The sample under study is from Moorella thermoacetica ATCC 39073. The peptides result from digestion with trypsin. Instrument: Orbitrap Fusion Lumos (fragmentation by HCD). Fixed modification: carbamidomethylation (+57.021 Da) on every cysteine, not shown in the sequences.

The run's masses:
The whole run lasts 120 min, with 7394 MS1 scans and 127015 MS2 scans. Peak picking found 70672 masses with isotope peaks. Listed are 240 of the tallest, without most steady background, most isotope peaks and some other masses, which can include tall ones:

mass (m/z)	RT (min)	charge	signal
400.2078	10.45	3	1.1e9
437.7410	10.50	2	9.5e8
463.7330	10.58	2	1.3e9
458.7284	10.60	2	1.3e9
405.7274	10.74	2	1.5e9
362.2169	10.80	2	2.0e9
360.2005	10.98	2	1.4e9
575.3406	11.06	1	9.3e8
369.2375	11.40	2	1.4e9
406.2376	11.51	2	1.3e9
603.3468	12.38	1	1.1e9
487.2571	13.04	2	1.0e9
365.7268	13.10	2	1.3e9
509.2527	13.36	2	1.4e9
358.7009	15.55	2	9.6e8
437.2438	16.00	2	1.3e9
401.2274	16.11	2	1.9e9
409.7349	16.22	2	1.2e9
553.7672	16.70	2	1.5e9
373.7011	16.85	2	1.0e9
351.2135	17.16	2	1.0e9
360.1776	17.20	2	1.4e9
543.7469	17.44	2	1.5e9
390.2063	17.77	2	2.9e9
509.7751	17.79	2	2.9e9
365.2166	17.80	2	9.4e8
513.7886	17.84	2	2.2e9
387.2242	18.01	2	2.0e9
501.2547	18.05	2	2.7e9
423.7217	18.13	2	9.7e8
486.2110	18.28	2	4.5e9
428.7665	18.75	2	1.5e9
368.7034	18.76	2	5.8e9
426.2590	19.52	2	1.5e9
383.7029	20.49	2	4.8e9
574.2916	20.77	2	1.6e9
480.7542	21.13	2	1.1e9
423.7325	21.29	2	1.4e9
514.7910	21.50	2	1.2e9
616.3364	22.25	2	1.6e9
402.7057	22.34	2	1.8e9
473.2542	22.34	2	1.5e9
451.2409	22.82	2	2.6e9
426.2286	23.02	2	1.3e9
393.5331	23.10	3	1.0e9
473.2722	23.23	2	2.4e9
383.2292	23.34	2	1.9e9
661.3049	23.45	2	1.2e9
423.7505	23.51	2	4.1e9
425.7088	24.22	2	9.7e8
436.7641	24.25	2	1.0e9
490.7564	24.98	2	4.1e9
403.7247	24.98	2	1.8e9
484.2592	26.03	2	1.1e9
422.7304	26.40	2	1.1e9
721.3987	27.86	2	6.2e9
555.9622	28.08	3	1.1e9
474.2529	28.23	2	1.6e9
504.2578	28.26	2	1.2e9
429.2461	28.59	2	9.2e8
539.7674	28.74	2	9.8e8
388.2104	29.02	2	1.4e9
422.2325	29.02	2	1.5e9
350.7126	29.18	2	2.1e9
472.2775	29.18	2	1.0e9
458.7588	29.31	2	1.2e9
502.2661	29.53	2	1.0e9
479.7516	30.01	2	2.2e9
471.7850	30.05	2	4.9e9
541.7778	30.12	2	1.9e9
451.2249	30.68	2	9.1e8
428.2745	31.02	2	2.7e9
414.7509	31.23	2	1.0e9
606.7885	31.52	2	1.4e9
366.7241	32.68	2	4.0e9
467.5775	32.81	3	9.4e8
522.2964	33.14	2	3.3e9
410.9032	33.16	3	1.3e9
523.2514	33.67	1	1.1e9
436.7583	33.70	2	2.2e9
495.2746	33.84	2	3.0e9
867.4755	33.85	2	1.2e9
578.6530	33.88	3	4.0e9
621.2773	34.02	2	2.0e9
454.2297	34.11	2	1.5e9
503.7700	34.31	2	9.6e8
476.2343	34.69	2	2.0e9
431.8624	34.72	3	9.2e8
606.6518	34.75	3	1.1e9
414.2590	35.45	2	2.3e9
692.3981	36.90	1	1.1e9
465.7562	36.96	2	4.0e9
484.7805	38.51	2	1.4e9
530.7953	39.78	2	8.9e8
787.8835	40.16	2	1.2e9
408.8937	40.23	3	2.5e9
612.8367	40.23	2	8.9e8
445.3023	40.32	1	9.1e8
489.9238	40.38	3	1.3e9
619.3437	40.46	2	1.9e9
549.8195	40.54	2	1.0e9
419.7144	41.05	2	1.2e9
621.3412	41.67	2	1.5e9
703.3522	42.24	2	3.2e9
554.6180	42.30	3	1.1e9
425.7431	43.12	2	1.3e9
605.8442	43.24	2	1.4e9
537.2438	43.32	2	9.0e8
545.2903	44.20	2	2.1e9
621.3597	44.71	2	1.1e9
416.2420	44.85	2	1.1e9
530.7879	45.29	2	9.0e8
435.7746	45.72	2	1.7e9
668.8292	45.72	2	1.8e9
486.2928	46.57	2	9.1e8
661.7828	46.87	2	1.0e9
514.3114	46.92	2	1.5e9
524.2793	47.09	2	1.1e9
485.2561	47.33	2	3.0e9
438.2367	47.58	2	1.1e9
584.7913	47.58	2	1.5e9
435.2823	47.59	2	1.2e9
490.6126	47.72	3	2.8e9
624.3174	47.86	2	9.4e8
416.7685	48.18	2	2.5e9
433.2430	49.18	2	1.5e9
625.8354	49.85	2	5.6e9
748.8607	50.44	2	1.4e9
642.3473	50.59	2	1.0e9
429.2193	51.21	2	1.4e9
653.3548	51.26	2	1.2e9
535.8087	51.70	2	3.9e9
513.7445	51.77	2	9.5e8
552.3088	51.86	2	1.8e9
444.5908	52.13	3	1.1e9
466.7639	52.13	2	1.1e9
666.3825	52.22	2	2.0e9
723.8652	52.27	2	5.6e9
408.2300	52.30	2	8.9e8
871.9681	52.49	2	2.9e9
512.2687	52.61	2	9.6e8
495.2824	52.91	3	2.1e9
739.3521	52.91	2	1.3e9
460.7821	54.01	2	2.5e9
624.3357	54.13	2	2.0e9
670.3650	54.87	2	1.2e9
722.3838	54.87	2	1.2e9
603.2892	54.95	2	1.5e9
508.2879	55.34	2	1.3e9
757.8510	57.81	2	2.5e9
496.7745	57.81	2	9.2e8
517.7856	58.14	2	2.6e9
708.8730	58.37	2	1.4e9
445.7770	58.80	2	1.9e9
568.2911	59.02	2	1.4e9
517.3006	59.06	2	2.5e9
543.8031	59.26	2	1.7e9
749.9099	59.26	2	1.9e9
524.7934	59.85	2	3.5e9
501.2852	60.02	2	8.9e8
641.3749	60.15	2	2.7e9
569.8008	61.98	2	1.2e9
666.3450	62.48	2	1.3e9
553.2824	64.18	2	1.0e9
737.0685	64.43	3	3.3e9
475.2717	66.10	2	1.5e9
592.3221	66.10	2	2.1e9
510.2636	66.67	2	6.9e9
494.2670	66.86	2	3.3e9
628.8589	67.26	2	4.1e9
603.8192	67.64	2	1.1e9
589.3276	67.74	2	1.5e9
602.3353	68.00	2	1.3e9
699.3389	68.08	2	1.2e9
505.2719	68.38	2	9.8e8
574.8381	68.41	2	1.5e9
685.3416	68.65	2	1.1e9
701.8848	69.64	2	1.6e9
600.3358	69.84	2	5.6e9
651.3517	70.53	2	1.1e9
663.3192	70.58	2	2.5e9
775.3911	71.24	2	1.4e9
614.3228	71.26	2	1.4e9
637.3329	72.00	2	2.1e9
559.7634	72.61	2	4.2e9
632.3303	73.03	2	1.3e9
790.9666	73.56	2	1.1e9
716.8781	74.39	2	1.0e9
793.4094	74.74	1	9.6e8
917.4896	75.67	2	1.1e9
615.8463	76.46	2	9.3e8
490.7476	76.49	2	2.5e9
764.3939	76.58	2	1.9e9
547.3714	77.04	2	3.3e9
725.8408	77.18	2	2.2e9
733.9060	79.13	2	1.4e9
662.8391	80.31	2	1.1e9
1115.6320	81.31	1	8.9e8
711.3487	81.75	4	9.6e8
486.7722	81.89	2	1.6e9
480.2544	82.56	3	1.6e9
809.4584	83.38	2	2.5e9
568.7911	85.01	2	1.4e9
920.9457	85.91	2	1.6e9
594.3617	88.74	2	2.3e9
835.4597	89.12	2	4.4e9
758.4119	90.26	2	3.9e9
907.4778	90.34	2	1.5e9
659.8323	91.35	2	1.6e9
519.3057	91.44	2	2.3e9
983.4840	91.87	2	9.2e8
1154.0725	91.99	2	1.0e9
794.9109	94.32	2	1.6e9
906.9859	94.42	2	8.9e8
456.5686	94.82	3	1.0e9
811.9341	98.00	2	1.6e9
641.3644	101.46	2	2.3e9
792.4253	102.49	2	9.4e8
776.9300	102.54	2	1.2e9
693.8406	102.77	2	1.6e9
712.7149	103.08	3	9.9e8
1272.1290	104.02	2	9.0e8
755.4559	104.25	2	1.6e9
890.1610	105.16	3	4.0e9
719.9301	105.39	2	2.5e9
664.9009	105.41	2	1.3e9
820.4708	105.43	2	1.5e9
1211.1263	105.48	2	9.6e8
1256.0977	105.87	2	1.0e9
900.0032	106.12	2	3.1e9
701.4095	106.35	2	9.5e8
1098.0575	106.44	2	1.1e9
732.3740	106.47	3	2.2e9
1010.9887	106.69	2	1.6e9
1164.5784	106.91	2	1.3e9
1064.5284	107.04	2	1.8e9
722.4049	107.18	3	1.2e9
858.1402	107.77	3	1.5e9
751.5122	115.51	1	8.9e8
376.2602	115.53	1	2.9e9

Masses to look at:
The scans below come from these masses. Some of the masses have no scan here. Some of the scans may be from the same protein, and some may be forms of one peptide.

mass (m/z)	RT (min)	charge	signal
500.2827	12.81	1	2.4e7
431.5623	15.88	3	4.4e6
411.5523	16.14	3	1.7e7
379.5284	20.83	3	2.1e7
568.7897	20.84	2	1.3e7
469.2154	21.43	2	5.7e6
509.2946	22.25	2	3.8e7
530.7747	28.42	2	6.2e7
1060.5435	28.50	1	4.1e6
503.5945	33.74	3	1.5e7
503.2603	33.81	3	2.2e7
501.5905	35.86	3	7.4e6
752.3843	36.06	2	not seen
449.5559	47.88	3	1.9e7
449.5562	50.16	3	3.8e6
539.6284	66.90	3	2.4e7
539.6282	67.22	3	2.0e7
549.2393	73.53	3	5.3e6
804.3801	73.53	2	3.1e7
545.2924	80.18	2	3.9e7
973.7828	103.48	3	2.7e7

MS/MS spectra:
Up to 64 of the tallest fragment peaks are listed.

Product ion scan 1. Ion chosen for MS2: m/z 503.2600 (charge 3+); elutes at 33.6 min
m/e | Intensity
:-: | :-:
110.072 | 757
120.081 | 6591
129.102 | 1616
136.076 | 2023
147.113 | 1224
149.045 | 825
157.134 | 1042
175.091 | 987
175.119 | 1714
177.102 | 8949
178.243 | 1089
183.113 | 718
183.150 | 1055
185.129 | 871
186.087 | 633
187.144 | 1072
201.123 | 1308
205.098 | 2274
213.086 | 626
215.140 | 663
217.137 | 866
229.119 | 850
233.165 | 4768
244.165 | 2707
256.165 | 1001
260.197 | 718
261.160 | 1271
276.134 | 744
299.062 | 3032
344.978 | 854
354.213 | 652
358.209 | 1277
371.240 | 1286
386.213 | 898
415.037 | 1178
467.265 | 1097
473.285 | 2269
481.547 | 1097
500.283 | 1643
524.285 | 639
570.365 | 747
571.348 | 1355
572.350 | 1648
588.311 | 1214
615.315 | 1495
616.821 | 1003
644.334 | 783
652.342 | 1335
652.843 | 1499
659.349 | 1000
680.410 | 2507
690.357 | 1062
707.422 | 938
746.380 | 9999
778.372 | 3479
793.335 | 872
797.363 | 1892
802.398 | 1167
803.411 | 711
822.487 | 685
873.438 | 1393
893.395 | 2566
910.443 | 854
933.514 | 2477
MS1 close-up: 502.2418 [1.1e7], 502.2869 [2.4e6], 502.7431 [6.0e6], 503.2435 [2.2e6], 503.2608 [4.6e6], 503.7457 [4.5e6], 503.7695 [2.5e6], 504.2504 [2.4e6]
Putative IDs: {"GFAANNPEHLVNPK": 0.99}
What each peak is: 110.072: imm(H), 120.081: imm(F), 129.102: y1-H2O, 147.113: y1, 177.102: a2, 205.098: b2, 244.165: y2, 276.134: b3, 354.213: y6²⁺, 358.209: y3, 467.265: y8²⁺, 524.285: y9²⁺, 570.365: y5, 616.821: y11²⁺, 652.342: y12²⁺, 652.843: y12²⁺ M+1, 690.357: PEHLVN internal, 707.422: y6, 933.514: y8
Probable second peptide in the scan: LDYDEPVR (2+), giving 175.119: y1, 229.119: b2, 371.240: y3, 500.283: y4, 615.315: y5, 778.372: y6, 893.395: y7

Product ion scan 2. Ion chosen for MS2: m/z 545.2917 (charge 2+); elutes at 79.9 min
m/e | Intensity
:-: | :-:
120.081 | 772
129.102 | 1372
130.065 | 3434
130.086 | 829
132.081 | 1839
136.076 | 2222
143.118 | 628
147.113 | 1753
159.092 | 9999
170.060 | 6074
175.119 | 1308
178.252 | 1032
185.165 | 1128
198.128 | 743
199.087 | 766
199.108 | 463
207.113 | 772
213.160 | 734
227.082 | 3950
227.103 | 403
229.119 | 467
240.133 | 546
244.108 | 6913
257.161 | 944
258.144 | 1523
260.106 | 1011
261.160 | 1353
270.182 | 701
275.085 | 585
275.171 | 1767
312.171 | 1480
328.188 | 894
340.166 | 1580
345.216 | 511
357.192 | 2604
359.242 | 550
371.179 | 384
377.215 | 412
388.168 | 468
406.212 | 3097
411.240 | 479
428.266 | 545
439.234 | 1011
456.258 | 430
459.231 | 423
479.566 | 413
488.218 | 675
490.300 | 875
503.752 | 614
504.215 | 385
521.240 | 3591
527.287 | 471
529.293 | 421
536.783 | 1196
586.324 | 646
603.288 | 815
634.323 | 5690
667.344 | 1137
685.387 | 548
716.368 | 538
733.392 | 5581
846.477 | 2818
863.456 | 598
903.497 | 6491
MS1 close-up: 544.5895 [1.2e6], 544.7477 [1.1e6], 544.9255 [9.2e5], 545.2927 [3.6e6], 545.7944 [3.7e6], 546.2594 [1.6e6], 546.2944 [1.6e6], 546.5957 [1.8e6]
Putative IDs: {"WGLVIDMQK": 0.99}
What each peak is: 129.102: y1-H2O, 130.086: y1-NH3, 147.113: y1, 159.092: imm(W), 185.165: LV-CO internal, 213.160: LV internal, 229.119: ID internal, 244.108: b2, 257.161: y2-H2O, 258.144: y2-NH3, 260.106: MQ internal, 270.182: GLV internal, 275.171: y2, 328.188: VID internal, 357.192: b3, 406.212: y3, 428.266: a4, 456.258: b4, 488.218: IDMQ internal, 504.215: y4-NH3, 521.240: y4, 536.783: precursor-NH3²⁺, 634.323: y5, 716.368: y6-NH3, 733.392: y6, 846.477: y7, 903.497: y8

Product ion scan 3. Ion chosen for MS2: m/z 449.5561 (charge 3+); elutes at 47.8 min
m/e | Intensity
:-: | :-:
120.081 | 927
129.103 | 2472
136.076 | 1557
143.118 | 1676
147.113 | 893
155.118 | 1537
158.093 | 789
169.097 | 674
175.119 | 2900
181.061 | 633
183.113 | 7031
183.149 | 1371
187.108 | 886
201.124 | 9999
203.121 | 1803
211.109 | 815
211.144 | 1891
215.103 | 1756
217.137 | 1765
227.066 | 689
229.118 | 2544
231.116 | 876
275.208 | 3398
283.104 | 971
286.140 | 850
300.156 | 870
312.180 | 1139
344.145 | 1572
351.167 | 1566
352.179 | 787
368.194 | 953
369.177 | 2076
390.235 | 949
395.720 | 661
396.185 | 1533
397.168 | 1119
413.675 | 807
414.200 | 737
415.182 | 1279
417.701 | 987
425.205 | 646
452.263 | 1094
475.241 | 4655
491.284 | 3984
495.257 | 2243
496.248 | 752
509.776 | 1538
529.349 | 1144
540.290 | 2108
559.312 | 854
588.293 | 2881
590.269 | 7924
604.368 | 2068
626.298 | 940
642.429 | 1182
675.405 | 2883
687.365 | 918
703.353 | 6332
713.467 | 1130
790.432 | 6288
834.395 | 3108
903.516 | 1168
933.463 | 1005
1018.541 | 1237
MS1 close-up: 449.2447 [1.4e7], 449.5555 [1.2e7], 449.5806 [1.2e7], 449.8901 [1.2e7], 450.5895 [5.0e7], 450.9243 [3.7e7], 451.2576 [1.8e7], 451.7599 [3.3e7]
Putative IDs: {"QDGIVMIDYHR": 0.99}
What each peak is: 136.076: imm(Y), 158.093: y1-NH3, 175.119: y1, 227.066: b2-NH3, 283.104: b3-H2O, 286.140: DGI internal, 312.180: y2, 352.179: y5²⁺, 396.185: b4-H2O, 414.200: b4, 417.701: y6²⁺, 475.241: y3, 495.257: b5-H2O, 590.269: y4, 626.298: b6-H2O, 703.353: y5, 834.395: y6, 933.463: y7
Probable second peptide in the scan: EVVDIDAITDKK (3+), giving 147.113: y1, 229.118: b2, 275.208: y2, 390.235: y3, 491.284: y4, 604.368: y5, 675.405: y6, 790.432: y7, 903.516: y8, 1018.541: y9

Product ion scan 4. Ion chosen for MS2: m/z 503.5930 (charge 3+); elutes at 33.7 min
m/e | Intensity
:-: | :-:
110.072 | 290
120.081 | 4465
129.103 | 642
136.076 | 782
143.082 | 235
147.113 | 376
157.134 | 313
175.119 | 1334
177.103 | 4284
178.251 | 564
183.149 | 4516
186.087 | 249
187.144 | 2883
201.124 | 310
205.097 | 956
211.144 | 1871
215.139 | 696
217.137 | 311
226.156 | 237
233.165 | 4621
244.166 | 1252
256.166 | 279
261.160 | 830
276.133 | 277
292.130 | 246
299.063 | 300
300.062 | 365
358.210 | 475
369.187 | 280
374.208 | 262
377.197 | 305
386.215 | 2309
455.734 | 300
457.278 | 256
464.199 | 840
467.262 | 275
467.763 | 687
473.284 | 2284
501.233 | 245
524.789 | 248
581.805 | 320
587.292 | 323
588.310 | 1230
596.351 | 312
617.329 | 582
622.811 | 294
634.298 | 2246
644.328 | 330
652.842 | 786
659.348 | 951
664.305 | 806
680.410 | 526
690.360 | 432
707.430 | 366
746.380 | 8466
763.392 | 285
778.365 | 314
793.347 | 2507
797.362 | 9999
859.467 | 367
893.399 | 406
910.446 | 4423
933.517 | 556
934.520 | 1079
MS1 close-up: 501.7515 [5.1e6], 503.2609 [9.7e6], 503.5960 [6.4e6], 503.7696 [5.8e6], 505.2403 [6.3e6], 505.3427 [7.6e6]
Putative IDs: {"GFAANNPEHLVNPK selected as M+1": 0.40, "GFAAN(+0.98)NPEHLVNPK": 0.35, "GFAANN(+0.98)PEHLVNPK": 0.20}
The extra dalton could be deamidation or an isotope peak.
What each peak is (top candidate): 110.072: imm(H), 120.081: imm(F), 129.103: y1-H2O, 147.113: y1, 177.103: a2, 205.097: b2, 226.156: y2-H2O, 244.166: y2, 276.133: b3, 358.210: y3, 457.278: y4, 467.262: y8²⁺, 467.763: y8²⁺ M+1, 933.517: y8, 934.520: y8 M+1

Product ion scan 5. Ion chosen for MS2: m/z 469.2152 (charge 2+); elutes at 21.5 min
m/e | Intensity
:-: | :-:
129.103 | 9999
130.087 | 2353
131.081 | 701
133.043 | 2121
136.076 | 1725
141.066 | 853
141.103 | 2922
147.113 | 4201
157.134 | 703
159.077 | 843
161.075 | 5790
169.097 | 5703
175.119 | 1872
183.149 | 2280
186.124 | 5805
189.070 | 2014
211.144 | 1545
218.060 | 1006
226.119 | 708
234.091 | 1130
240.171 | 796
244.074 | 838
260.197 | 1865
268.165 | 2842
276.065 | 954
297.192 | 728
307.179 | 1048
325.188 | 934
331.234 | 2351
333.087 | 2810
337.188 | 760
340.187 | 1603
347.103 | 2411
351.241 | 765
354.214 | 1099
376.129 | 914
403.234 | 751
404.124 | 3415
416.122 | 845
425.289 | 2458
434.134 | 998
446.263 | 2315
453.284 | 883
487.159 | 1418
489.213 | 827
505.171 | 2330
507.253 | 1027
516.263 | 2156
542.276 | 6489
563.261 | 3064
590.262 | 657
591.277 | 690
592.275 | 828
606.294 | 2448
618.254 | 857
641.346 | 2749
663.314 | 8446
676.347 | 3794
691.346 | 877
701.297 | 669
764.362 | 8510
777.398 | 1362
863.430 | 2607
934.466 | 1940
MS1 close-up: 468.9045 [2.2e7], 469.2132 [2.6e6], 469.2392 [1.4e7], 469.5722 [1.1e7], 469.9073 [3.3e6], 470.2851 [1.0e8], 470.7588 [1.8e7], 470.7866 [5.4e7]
Putative IDs: {"CTLCVER": 0.90}
What each peak is: 133.043: a1, 175.119: y1, 234.091: a2, 244.074: b2-H2O, 403.234: y3, 563.261: y4, 676.347: y5, 777.398: y6
Probable second peptide in the scan: GMGKPAVTGCDAIK (3+), giving 147.113: y1, 189.070: b2, 260.197: y2, 331.234: y3, 446.263: y4, 542.276: b6, 606.294: y5, 641.346: b7, 663.314: y6, 764.362: y7, 863.430: y8, 934.466: y9

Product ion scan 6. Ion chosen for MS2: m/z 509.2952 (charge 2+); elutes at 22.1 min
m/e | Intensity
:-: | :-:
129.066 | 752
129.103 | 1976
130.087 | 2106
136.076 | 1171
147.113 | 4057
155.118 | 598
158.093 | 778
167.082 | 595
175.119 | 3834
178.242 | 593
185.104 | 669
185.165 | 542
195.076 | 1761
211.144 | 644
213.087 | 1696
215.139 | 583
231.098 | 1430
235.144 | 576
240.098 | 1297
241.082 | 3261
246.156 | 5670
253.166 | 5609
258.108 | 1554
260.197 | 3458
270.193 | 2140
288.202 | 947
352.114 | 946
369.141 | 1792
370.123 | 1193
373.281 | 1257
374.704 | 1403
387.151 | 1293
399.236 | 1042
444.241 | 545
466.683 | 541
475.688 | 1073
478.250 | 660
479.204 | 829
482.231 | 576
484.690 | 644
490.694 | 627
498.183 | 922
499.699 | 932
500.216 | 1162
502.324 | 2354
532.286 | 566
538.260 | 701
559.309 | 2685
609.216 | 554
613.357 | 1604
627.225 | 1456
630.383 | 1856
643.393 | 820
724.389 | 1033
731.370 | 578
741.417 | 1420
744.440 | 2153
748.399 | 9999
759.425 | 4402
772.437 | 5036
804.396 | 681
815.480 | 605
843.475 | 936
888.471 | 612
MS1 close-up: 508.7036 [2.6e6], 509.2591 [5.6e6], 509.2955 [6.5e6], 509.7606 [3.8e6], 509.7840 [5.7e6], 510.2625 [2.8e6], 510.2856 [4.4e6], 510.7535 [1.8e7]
Putative IDs: unassigned
A peptide near this m/z would explain some peaks: EEEQEIIK (2+), giving 147.113: y1, 260.197: y2, 373.281: y3, 502.324: y4, 630.383: y5, 759.425: y6, 888.471: y7

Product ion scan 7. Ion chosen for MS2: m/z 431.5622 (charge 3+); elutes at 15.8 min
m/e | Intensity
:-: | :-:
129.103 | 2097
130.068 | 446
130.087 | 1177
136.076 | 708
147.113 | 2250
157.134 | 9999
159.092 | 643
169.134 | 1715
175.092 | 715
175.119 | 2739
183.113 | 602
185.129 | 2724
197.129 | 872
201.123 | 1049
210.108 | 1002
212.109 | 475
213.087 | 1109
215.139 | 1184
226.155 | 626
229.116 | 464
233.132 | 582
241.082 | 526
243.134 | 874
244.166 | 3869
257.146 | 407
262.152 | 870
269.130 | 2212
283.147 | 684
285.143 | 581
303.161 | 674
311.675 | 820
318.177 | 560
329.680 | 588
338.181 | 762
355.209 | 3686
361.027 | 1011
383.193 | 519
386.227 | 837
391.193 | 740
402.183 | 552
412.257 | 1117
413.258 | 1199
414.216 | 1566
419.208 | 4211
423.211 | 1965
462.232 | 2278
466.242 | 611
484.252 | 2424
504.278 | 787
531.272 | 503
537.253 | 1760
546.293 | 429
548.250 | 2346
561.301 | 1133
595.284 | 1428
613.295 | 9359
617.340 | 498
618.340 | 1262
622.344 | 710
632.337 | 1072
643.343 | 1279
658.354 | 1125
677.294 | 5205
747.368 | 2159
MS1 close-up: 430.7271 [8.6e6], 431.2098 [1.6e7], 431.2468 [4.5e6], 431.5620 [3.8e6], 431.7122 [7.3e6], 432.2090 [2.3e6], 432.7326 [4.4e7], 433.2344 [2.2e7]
Putative IDs: {"REHNIPDIGNK": 0.90}
What each peak is: 129.103: y1-H2O, 130.087: y1-NH3, 147.113: y1, 212.109: b3²⁺, 269.130: b4²⁺, 318.177: y3, 423.211: b3, 537.253: b4, 546.293: y5, 643.343: y6

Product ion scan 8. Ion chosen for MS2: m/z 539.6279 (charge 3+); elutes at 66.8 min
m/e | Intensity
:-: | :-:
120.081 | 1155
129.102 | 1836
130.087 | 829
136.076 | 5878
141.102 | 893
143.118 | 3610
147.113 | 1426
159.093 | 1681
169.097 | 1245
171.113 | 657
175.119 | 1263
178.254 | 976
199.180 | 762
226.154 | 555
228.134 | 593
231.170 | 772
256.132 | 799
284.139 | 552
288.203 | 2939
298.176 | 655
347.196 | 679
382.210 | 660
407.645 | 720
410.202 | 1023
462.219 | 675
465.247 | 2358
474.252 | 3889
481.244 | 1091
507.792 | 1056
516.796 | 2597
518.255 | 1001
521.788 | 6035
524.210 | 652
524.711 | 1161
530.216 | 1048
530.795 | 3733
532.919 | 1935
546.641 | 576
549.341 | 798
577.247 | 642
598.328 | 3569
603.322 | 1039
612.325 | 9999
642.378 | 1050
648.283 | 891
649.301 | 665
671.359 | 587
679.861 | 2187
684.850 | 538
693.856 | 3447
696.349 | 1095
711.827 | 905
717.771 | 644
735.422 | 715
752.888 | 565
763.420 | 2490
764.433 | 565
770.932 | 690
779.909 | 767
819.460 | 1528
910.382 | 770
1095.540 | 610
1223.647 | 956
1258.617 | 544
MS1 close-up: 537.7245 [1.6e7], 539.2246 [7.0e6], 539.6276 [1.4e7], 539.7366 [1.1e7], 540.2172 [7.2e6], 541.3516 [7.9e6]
Putative IDs: {"KPELGTHPSIYYIV": 0.90}
What each peak is: 136.076: imm(Y), 143.118: LG-CO internal, 169.097: b3-H2O²⁺, 171.113: LG internal, 226.154: b2, 231.170: y2, 298.176: PSI internal, 382.210: b7²⁺, 465.247: b9-H2O²⁺, 474.252: b9²⁺, 521.788: b10-H2O²⁺, 530.795: b10²⁺, 603.322: b11-H2O²⁺, 612.325: b11²⁺, 684.850: b12-H2O²⁺, 693.856: b12²⁺, 763.420: b7, 1223.647: b11

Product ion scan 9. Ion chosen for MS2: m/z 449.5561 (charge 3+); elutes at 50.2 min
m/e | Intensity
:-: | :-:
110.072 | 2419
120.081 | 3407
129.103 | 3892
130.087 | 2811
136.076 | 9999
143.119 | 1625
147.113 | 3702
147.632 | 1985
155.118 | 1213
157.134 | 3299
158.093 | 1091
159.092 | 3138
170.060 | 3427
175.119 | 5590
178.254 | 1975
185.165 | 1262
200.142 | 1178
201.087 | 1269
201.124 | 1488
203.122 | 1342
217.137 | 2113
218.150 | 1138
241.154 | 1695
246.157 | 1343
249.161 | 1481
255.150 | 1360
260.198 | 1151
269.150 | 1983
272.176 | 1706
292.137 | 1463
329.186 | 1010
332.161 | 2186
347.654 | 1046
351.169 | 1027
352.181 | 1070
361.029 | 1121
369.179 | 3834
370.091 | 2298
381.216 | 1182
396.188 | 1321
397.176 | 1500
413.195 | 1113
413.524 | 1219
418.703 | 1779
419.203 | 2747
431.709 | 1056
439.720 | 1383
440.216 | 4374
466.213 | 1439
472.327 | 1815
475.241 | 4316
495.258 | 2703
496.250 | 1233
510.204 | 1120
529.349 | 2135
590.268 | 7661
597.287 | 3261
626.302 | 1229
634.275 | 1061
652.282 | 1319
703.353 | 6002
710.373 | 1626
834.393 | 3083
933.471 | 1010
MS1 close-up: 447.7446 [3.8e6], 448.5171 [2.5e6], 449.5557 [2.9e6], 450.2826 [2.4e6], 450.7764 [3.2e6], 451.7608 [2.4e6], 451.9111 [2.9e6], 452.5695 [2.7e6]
Same precursor as scan 3, but 2 min later. The peaks in common include scan 3's y1, y3, y4, y5, y5²⁺, y6 and y7.
Putative IDs: {"QDGIVMIDYHR": 0.99}
What each peak is: 110.072: imm(H), 136.076: imm(Y), 158.093: y1-NH3, 175.119: y1, 352.181: y5²⁺, 396.188: b4-H2O, 397.176: b4-NH3, 475.241: y3, 495.258: b5-H2O, 590.268: y4, 626.302: b6-H2O, 703.353: y5, 834.393: y6, 933.471: y7

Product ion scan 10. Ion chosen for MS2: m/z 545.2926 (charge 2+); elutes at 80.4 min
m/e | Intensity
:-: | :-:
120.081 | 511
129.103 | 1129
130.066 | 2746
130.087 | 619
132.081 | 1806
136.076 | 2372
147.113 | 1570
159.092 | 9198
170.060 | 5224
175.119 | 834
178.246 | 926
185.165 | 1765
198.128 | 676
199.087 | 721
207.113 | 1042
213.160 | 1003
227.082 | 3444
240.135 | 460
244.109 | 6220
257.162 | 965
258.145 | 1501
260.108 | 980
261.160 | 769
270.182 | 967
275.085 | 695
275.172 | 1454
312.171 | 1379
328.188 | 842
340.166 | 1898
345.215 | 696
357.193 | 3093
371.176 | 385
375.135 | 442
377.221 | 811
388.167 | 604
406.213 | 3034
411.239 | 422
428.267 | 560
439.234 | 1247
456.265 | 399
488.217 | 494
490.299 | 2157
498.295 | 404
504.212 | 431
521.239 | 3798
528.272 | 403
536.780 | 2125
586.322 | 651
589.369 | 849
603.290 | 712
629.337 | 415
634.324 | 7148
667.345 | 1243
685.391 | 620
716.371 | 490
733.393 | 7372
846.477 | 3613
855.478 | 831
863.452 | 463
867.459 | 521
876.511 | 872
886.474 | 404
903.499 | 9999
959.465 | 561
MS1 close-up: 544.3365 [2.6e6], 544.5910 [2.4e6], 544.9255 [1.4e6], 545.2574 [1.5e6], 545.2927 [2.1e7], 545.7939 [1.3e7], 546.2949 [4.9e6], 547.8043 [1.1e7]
Same precursor as scan 2 and at about the same time. The peaks in common include scan 2's y1, y2, y3, y4, y5, y6, y7 and y8.
Putative IDs: {"WGLVIDMQK": 0.99}
What each peak is: 129.103: y1-H2O, 130.087: y1-NH3, 147.113: y1, 159.092: imm(W), 185.165: LV-CO internal, 213.160: LV internal, 244.109: b2, 257.162: y2-H2O, 258.145: y2-NH3, 260.108: MQ internal, 270.182: GLV internal, 275.172: y2, 328.188: VID internal, 357.193: b3, 375.135: DMQ internal, 406.213: y3, 428.267: a4, 456.265: b4, 488.217: IDMQ internal, 504.212: y4-NH3, 521.239: y4, 536.780: precursor-NH3²⁺, 634.324: y5, 716.371: y6-NH3, 733.393: y6, 846.477: y7, 886.474: y8-NH3, 903.499: y8

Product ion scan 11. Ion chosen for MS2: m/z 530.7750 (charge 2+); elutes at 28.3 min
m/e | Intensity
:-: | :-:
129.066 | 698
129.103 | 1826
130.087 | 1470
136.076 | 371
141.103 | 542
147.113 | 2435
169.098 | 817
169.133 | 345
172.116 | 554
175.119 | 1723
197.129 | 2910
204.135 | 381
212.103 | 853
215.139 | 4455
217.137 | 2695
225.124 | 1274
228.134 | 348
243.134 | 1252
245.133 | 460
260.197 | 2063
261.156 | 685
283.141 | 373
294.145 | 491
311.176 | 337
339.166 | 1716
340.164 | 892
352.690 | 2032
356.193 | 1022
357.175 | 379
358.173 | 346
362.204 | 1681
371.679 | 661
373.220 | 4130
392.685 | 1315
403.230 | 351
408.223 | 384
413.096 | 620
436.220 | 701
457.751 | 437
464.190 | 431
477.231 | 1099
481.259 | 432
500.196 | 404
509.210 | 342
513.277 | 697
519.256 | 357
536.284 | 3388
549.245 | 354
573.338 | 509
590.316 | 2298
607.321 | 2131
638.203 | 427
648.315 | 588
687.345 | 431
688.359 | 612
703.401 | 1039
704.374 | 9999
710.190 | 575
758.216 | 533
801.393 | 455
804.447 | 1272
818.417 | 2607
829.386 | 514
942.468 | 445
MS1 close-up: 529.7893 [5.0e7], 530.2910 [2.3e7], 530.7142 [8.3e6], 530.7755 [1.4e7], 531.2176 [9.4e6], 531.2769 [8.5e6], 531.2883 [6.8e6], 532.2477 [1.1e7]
Putative IDs: {"ELNPAYPTR": 0.99}
What each peak is: 136.076: imm(Y), 141.103: PA-CO internal, 169.098: PA internal, 175.119: y1, 212.103: NP internal, 215.139: a2, 225.124: b2-H2O, 228.134: LN internal, 243.134: b2, 283.141: NPA internal, 339.166: b3-H2O, 352.690: y6²⁺, 356.193: y3-NH3, 357.175: b3, 373.220: y3, 436.220: b4-H2O, 519.256: y4-NH3, 536.284: y4, 607.321: y5, 687.345: y6-NH3, 704.374: y6, 801.393: y7-NH3, 818.417: y7

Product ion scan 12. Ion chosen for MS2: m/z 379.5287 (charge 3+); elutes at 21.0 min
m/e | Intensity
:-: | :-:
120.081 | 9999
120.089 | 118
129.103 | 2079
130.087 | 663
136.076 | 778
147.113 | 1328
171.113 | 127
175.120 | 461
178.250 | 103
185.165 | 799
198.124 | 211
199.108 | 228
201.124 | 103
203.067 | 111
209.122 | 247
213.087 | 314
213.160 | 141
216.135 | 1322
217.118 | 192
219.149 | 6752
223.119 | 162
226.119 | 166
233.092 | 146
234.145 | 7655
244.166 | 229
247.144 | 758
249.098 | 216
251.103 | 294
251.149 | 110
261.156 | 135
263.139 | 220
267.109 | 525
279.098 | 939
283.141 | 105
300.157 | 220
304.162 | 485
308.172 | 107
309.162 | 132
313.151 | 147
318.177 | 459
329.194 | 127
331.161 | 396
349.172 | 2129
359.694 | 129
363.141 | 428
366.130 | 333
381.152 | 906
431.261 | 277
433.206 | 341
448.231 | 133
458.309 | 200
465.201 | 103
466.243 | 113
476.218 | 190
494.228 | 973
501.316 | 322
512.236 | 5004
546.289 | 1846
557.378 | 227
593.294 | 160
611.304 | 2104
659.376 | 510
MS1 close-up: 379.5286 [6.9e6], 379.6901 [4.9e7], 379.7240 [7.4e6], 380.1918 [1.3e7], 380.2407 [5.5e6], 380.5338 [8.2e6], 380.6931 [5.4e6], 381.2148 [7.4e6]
Against scan 7, the neutral mass is about 156.10 Da lighter. Recurring here: scan 7's y1, y3 and y5. Moved by the same mass: that scan's b3 to 267.109 (b2 here), b4 to 381.152 (b3 here).
Putative IDs: {"EHNIPDIGNK": 0.99}
What each peak is: 129.103: y1-H2O, 130.087: y1-NH3, 147.113: y1, 216.135: y4²⁺, 249.098: b2-H2O, 261.156: y2, 267.109: b2, 318.177: y3, 363.141: b3-H2O, 381.152: b3, 431.261: y4, 546.289: y5

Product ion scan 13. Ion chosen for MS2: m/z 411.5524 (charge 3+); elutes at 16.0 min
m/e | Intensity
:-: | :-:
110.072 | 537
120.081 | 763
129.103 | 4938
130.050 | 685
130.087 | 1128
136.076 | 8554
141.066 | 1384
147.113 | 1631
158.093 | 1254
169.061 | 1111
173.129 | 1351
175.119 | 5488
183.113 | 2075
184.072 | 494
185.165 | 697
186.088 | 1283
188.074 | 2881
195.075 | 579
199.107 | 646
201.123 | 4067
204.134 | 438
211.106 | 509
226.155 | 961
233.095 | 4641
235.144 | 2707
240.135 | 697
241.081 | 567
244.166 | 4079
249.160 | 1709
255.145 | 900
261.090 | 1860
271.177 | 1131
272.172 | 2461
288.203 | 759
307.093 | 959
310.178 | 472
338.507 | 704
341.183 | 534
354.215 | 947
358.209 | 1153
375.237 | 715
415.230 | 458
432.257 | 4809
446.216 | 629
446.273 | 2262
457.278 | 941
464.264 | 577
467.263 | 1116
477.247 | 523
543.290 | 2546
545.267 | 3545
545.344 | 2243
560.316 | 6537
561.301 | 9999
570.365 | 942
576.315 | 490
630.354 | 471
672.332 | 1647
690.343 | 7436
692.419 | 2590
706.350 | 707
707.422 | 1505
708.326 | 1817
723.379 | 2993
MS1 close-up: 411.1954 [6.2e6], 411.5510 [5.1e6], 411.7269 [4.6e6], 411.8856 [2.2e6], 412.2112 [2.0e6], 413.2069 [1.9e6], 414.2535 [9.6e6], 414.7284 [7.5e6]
Relative to scan 1, the neutral mass is about 275.12 Da lighter. Recurring here: scan 1's y1, y2, y3, y5, y6, y6²⁺ and y8²⁺.
Putative IDs: {"ANNPEHLVNPK": 0.90}
What each peak is: 110.072: imm(H), 129.103: y1-H2O, 130.087: y1-NH3, 147.113: y1, 158.093: a2, 169.061: b2-NH3, 186.088: b2, 226.155: y2-H2O, 244.166: y2, 341.183: y3-NH3, 354.215: y6²⁺, 358.209: y3, 457.278: y4, 467.263: y8²⁺, 570.365: y5, 707.422: y6

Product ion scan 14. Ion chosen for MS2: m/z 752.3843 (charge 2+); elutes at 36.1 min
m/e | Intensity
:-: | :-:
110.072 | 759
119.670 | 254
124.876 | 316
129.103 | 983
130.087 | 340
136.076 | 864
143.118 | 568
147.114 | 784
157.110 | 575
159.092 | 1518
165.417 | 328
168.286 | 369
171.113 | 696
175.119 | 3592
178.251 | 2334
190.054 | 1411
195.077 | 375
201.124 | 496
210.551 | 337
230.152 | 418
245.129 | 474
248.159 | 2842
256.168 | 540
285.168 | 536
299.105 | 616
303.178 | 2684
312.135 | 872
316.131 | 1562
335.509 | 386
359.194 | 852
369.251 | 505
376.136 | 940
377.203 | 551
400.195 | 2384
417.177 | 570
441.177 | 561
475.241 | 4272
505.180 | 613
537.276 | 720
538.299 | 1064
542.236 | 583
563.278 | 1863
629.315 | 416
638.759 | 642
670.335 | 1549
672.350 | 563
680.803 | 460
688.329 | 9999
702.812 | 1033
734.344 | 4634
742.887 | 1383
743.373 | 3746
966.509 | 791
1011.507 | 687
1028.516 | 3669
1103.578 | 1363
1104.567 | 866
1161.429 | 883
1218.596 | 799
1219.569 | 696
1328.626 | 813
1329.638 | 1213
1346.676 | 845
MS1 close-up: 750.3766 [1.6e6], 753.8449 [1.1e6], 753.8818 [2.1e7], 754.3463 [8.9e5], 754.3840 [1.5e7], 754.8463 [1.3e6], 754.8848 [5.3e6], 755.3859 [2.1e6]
Putative IDs: {"RQDGIVMIDYHR selected as M+1": 0.55}
What each peak is: 110.072: imm(H), 136.076: imm(Y), 157.110: y1-H2O, 175.119: y1, 285.168: b2, 400.195: b3, 475.241: y3, 742.887: precursor-H2O²⁺, 743.373: precursor-NH3²⁺, 1011.507: b9-NH3, 1028.516: b9, 1103.578: y9, 1218.596: y10, 1328.626: b11, 1329.638: y11-NH3, 1346.676: y11

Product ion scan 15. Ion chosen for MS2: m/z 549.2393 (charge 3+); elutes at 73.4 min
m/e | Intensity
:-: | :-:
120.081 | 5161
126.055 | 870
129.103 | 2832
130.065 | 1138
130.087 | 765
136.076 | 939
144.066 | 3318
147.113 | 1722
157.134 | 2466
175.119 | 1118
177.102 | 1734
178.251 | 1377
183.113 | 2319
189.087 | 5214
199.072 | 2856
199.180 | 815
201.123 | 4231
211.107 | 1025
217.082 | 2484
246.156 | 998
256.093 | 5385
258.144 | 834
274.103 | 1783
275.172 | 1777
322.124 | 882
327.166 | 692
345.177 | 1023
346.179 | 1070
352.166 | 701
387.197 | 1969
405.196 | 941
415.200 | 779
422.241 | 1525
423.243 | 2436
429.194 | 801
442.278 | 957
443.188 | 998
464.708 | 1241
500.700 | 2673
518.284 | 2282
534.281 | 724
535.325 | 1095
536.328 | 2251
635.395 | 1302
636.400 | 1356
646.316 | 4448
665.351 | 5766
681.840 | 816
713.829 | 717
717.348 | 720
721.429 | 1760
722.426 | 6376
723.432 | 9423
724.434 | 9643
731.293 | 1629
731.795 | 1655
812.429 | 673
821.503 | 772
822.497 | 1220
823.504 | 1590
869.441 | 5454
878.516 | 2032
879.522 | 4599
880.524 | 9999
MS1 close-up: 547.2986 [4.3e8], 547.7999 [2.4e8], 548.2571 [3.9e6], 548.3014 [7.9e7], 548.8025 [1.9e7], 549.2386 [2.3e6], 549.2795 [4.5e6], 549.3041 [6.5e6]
Putative IDs: {"AITFGDLEDPSSEAR with a calcium ion in place of two protons (+37.947 Da) (unlocalised)": 0.40}
What each peak is: 120.081: imm(F), 157.134: a2, 175.119: y1, 246.156: y2, 646.316: y6, 731.293: y13²⁺, 731.795: y13²⁺ M+1

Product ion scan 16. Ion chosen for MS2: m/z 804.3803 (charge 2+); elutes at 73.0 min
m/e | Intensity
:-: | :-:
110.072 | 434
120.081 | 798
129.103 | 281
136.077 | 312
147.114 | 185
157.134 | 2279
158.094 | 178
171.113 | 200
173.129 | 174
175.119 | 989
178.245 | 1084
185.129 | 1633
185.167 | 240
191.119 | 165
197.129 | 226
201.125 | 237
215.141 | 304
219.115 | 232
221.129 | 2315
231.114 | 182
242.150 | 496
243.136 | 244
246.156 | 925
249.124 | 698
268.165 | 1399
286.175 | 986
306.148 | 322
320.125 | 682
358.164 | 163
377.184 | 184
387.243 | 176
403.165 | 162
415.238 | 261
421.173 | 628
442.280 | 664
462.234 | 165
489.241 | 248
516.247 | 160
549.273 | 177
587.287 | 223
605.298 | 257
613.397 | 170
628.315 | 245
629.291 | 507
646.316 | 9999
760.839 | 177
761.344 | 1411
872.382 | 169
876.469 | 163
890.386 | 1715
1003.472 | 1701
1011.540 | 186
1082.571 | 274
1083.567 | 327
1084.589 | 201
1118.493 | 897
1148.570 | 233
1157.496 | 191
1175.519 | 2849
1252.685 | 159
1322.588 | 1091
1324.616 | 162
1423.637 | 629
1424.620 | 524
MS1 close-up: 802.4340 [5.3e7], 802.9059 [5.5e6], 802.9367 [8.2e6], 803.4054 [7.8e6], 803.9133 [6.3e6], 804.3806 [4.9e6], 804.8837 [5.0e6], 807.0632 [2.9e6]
Putative IDs: {"AITFGDLEDPSSEAR": 0.99}
What each peak is: 120.081: imm(F), 157.134: a2, 158.094: y1-NH3, 175.119: y1, 185.129: b2, 197.129: IT-H2O internal, 215.141: IT internal, 221.129: TF-CO internal, 231.114: TF-H2O internal, 243.136: LE internal, 246.156: y2, 249.124: TF internal, 268.165: b3-H2O, 286.175: b3, 306.148: TFG internal, 320.125: FGD internal, 358.164: DLE internal, 415.238: b4-H2O, 421.173: TFGD internal, 462.234: y4, 587.287: b6-H2O, 605.298: b6, 629.291: y6-NH3, 646.316: y6, 761.344: y7, 872.382: y8-H2O, 890.386: y8, 1003.472: y9, 1118.493: y10, 1175.519: y11, 1322.588: y12, 1423.637: y13

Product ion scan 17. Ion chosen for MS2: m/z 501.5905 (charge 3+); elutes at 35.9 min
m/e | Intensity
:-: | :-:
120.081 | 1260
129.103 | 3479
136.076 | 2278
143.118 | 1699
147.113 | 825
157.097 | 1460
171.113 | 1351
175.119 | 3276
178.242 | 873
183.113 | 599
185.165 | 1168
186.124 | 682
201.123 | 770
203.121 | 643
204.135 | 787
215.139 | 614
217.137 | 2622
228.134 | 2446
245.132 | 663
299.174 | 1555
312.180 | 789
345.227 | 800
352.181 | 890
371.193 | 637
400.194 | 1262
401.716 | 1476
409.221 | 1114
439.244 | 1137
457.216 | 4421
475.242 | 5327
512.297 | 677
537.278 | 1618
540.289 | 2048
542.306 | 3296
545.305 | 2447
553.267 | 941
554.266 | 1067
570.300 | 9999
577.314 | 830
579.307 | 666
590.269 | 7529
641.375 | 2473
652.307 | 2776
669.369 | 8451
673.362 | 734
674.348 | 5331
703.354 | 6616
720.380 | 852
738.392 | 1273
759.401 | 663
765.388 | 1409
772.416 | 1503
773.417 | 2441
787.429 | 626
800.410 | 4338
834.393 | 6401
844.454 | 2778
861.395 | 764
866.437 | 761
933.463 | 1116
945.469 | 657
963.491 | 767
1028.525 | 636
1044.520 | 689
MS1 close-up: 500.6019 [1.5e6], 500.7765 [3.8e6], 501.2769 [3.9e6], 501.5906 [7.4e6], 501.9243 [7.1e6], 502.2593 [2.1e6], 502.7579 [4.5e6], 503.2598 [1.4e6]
Compared with scan 3, the neutral mass is about 156.10 Da heavier. Shared peaks include scan 3's y1, y2, y3, y4, y5, y5²⁺, y6 and y7. Moved by the same mass: scan 3's b4 to 570.300 (b5 here).
Putative IDs: {"RQDGIVMIDYHR": 0.99}
What each peak is: 136.076: imm(Y), 143.118: GI-CO internal, 171.113: GI internal, 175.119: y1, 217.137: MI-CO internal, 245.132: MI internal, 312.180: y2, 352.181: y5²⁺, 400.194: b3, 457.216: b4, 475.242: y3, 542.306: a5, 570.300: b5, 590.269: y4, 641.375: a6, 669.369: b6, 703.354: y5, 772.416: a7, 800.410: b7, 834.393: y6, 933.463: y7, 1028.525: b9
Probable second peptide in the scan: RPGQTPTLDQFSR (3+), giving 409.221: y3, 439.244: b4, 537.278: y4, 540.289: b5, 652.307: y5, 738.392: b7, 765.388: y6, 866.437: y7, 963.491: y8

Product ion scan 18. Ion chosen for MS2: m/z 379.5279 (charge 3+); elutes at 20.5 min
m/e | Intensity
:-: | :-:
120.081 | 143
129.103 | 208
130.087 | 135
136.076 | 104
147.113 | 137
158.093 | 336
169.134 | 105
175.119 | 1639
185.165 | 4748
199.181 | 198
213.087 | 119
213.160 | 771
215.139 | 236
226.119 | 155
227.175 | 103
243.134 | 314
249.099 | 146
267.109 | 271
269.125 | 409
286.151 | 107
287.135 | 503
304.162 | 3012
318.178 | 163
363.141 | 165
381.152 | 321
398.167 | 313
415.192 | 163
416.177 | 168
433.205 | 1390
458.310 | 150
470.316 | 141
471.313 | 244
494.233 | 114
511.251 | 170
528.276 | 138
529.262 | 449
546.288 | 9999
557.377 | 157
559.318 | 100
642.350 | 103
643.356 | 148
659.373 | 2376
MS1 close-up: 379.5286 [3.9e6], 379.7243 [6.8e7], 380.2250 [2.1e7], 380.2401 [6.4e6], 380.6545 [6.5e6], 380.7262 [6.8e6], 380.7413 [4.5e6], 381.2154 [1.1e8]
Same precursor as scan 12 and at about the same time. The peaks in common include scan 12's b2, b3, y1, y3 and y5.
Putative IDs: {"EHNIPDIGNK": 0.55, "EHNIPIDGNK": 0.45}
The order of two neighbouring residues is in doubt.
What each peak is (top candidate): 129.103: y1-H2O, 130.087: y1-NH3, 147.113: y1, 249.099: b2-H2O, 267.109: b2, 318.178: y3, 363.141: b3-H2O, 381.152: b3, 494.233: b4, 528.276: y5-H2O, 529.262: y5-NH3, 546.288: y5

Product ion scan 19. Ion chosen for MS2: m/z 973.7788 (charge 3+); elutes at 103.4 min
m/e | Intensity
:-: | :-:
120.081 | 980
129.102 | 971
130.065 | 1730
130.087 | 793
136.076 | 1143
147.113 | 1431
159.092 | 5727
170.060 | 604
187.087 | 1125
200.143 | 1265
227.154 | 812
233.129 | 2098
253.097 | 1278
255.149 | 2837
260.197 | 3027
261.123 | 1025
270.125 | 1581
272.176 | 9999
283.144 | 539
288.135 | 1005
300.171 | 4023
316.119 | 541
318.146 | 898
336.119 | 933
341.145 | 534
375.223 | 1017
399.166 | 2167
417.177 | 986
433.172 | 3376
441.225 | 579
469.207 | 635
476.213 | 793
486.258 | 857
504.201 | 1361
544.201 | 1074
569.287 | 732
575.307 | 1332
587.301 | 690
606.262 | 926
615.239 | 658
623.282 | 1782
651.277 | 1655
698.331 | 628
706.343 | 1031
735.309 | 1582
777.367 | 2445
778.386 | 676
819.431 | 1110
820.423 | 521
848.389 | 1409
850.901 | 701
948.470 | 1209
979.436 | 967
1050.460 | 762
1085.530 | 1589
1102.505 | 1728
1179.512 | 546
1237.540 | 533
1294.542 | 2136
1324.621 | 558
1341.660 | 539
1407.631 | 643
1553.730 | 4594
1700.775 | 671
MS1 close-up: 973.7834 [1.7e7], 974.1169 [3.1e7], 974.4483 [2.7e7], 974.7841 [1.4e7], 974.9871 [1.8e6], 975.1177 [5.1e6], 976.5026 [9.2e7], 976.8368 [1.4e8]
Putative IDs: {"WIWTEPYGDAFPDQQHELMAEDIK": 0.99}
What each peak is: 120.081: imm(F), 129.102: y1-H2O, 130.087: y1-NH3, 136.076: imm(Y), 147.113: y1, 159.092: imm(W), 233.129: PY-CO internal, 260.197: y2, 261.123: PY internal, 270.125: WT-H2O internal, 272.176: a2, 288.135: WT internal, 300.171: b2, 318.146: PYG internal, 336.119: YGD internal, 341.145: PDQ internal, 375.223: y3, 399.166: WTE-H2O internal, 417.177: WTE internal, 433.172: PYGD internal, 469.207: PDQQ internal, 486.258: y4-H2O, 569.287: b4-H2O, 575.307: y5, 587.301: b4, 606.262: PDQQH internal, 651.277: PYGDAF internal, 698.331: b5-H2O, 706.343: y6, 735.309: PDQQHE internal, 777.367: y13²⁺, 819.431: y7, 850.901: y14²⁺, 948.470: y8, 1085.530: y9, 1102.505: y19²⁺, 1324.621: y11-NH3, 1341.660: y11, 1553.730: y13, 1700.775: y14

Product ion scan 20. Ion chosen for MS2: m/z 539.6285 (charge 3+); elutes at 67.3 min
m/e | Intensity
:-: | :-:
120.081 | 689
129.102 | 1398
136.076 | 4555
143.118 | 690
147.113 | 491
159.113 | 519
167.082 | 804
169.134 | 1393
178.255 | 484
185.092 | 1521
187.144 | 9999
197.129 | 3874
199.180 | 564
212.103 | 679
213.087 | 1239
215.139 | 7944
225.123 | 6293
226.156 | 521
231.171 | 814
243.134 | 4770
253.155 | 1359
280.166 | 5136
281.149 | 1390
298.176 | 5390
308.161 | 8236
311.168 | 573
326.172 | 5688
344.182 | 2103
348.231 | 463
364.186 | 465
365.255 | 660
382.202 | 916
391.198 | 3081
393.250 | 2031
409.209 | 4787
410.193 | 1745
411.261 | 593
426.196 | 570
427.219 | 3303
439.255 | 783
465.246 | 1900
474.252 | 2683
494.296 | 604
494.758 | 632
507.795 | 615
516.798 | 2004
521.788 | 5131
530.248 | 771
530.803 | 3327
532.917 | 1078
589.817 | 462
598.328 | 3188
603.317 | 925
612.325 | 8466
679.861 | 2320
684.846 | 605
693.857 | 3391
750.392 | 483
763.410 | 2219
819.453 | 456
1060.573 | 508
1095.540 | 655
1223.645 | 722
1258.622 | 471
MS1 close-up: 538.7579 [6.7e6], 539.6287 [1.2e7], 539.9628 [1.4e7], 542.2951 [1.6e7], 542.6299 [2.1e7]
The same precursor as scan 8 and at about the same time. Shared peaks include that scan's b2, b7, b9²⁺, b11, b11²⁺, b12²⁺ and y2.
Putative IDs: {"KPELGTHPSIYYIV": 0.99}
What each peak is: 136.076: imm(Y), 226.156: b2, 231.171: y2, 280.166: PSI-H2O internal, 298.176: PSI internal, 364.186: SIY internal, 465.246: b9-H2O²⁺, 474.252: b9²⁺, 521.788: b10-H2O²⁺, 603.317: b11-H2O²⁺, 612.325: b11²⁺, 684.846: b12-H2O²⁺, 693.857: b12²⁺, 750.392: b13²⁺, 763.410: b7, 1060.573: b10, 1223.645: b11

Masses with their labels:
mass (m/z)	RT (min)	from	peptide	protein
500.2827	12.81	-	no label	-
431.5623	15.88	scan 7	REHNIPDIGNK	Putative sulfite reductase-associated electron transfer protein DsrO (Q2RI29)
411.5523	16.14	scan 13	ANNPEHLVNPK	Putative sulfite reductase-associated electron transfer protein DsrO (Q2RI29)
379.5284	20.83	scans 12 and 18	EHNIPDIGNK	Putative sulfite reductase-associated electron transfer protein DsrO (Q2RI29)
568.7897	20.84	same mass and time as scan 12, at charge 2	EHNIPDIGNK	Putative sulfite reductase-associated electron transfer protein DsrO (Q2RI29)
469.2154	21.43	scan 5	CTLCVER	Putative sulfite reductase-associated electron transfer protein DsrO (Q2RI29)
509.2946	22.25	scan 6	no label	-
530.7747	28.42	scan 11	ELNPAYPTR	Putative sulfite reductase-associated electron transfer protein DsrO (Q2RI29)
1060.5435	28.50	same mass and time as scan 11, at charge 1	ELNPAYPTR	Putative sulfite reductase-associated electron transfer protein DsrO (Q2RI29)
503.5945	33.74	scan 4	GFAANNPEHLVNPK selected as M+1 (uncertain)	Putative sulfite reductase-associated electron transfer protein DsrO (Q2RI29)
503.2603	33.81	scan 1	GFAANNPEHLVNPK	Putative sulfite reductase-associated electron transfer protein DsrO (Q2RI29)
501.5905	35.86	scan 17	RQDGIVMIDYHR	Putative sulfite reductase-associated electron transfer protein DsrO (Q2RI29)
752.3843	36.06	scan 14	RQDGIVMIDYHR selected as M+1 (uncertain)	Putative sulfite reductase-associated electron transfer protein DsrO (Q2RI29), if the peptide is right
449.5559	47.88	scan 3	QDGIVMIDYHR	Putative sulfite reductase-associated electron transfer protein DsrO (Q2RI29)
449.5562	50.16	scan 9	QDGIVMIDYHR	Putative sulfite reductase-associated electron transfer protein DsrO (Q2RI29)
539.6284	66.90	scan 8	KPELGTHPSIYYIV	Putative sulfite reductase-associated electron transfer protein DsrO (Q2RI29)
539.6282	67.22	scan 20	KPELGTHPSIYYIV	Putative sulfite reductase-associated electron transfer protein DsrO (Q2RI29)
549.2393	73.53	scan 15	AITFGDLEDPSSEAR + a calcium ion in place of two protons (+37.947 Da) (site open) (only a guess)	Putative sulfite reductase-associated electron transfer protein DsrO (Q2RI29), if the peptide is right
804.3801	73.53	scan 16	AITFGDLEDPSSEAR	Putative sulfite reductase-associated electron transfer protein DsrO (Q2RI29)
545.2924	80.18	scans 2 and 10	WGLVIDMQK	Putative sulfite reductase-associated electron transfer protein DsrO (Q2RI29)
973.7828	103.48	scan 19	WIWTEPYGDAFPDQQHELMAEDIK	Putative sulfite reductase-associated electron transfer protein DsrO (Q2RI29)

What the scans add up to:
- Scans 1, 2, 3, 4, 5, 7, 8, 9, 10, 11, 12, 13, 16, 17, 19 and 20: 12 peptides of Putative sulfite reductase-associated electron transfer protein DsrO (Moth_1604, Q2RI29). These scans cover residues 27-40, 47-55, 73-83, 89-112, 140-151, 180-188, 196-202, 219-233 and 245-258 of its 258 residues. Scans 14, 15 and 18 may belong here too.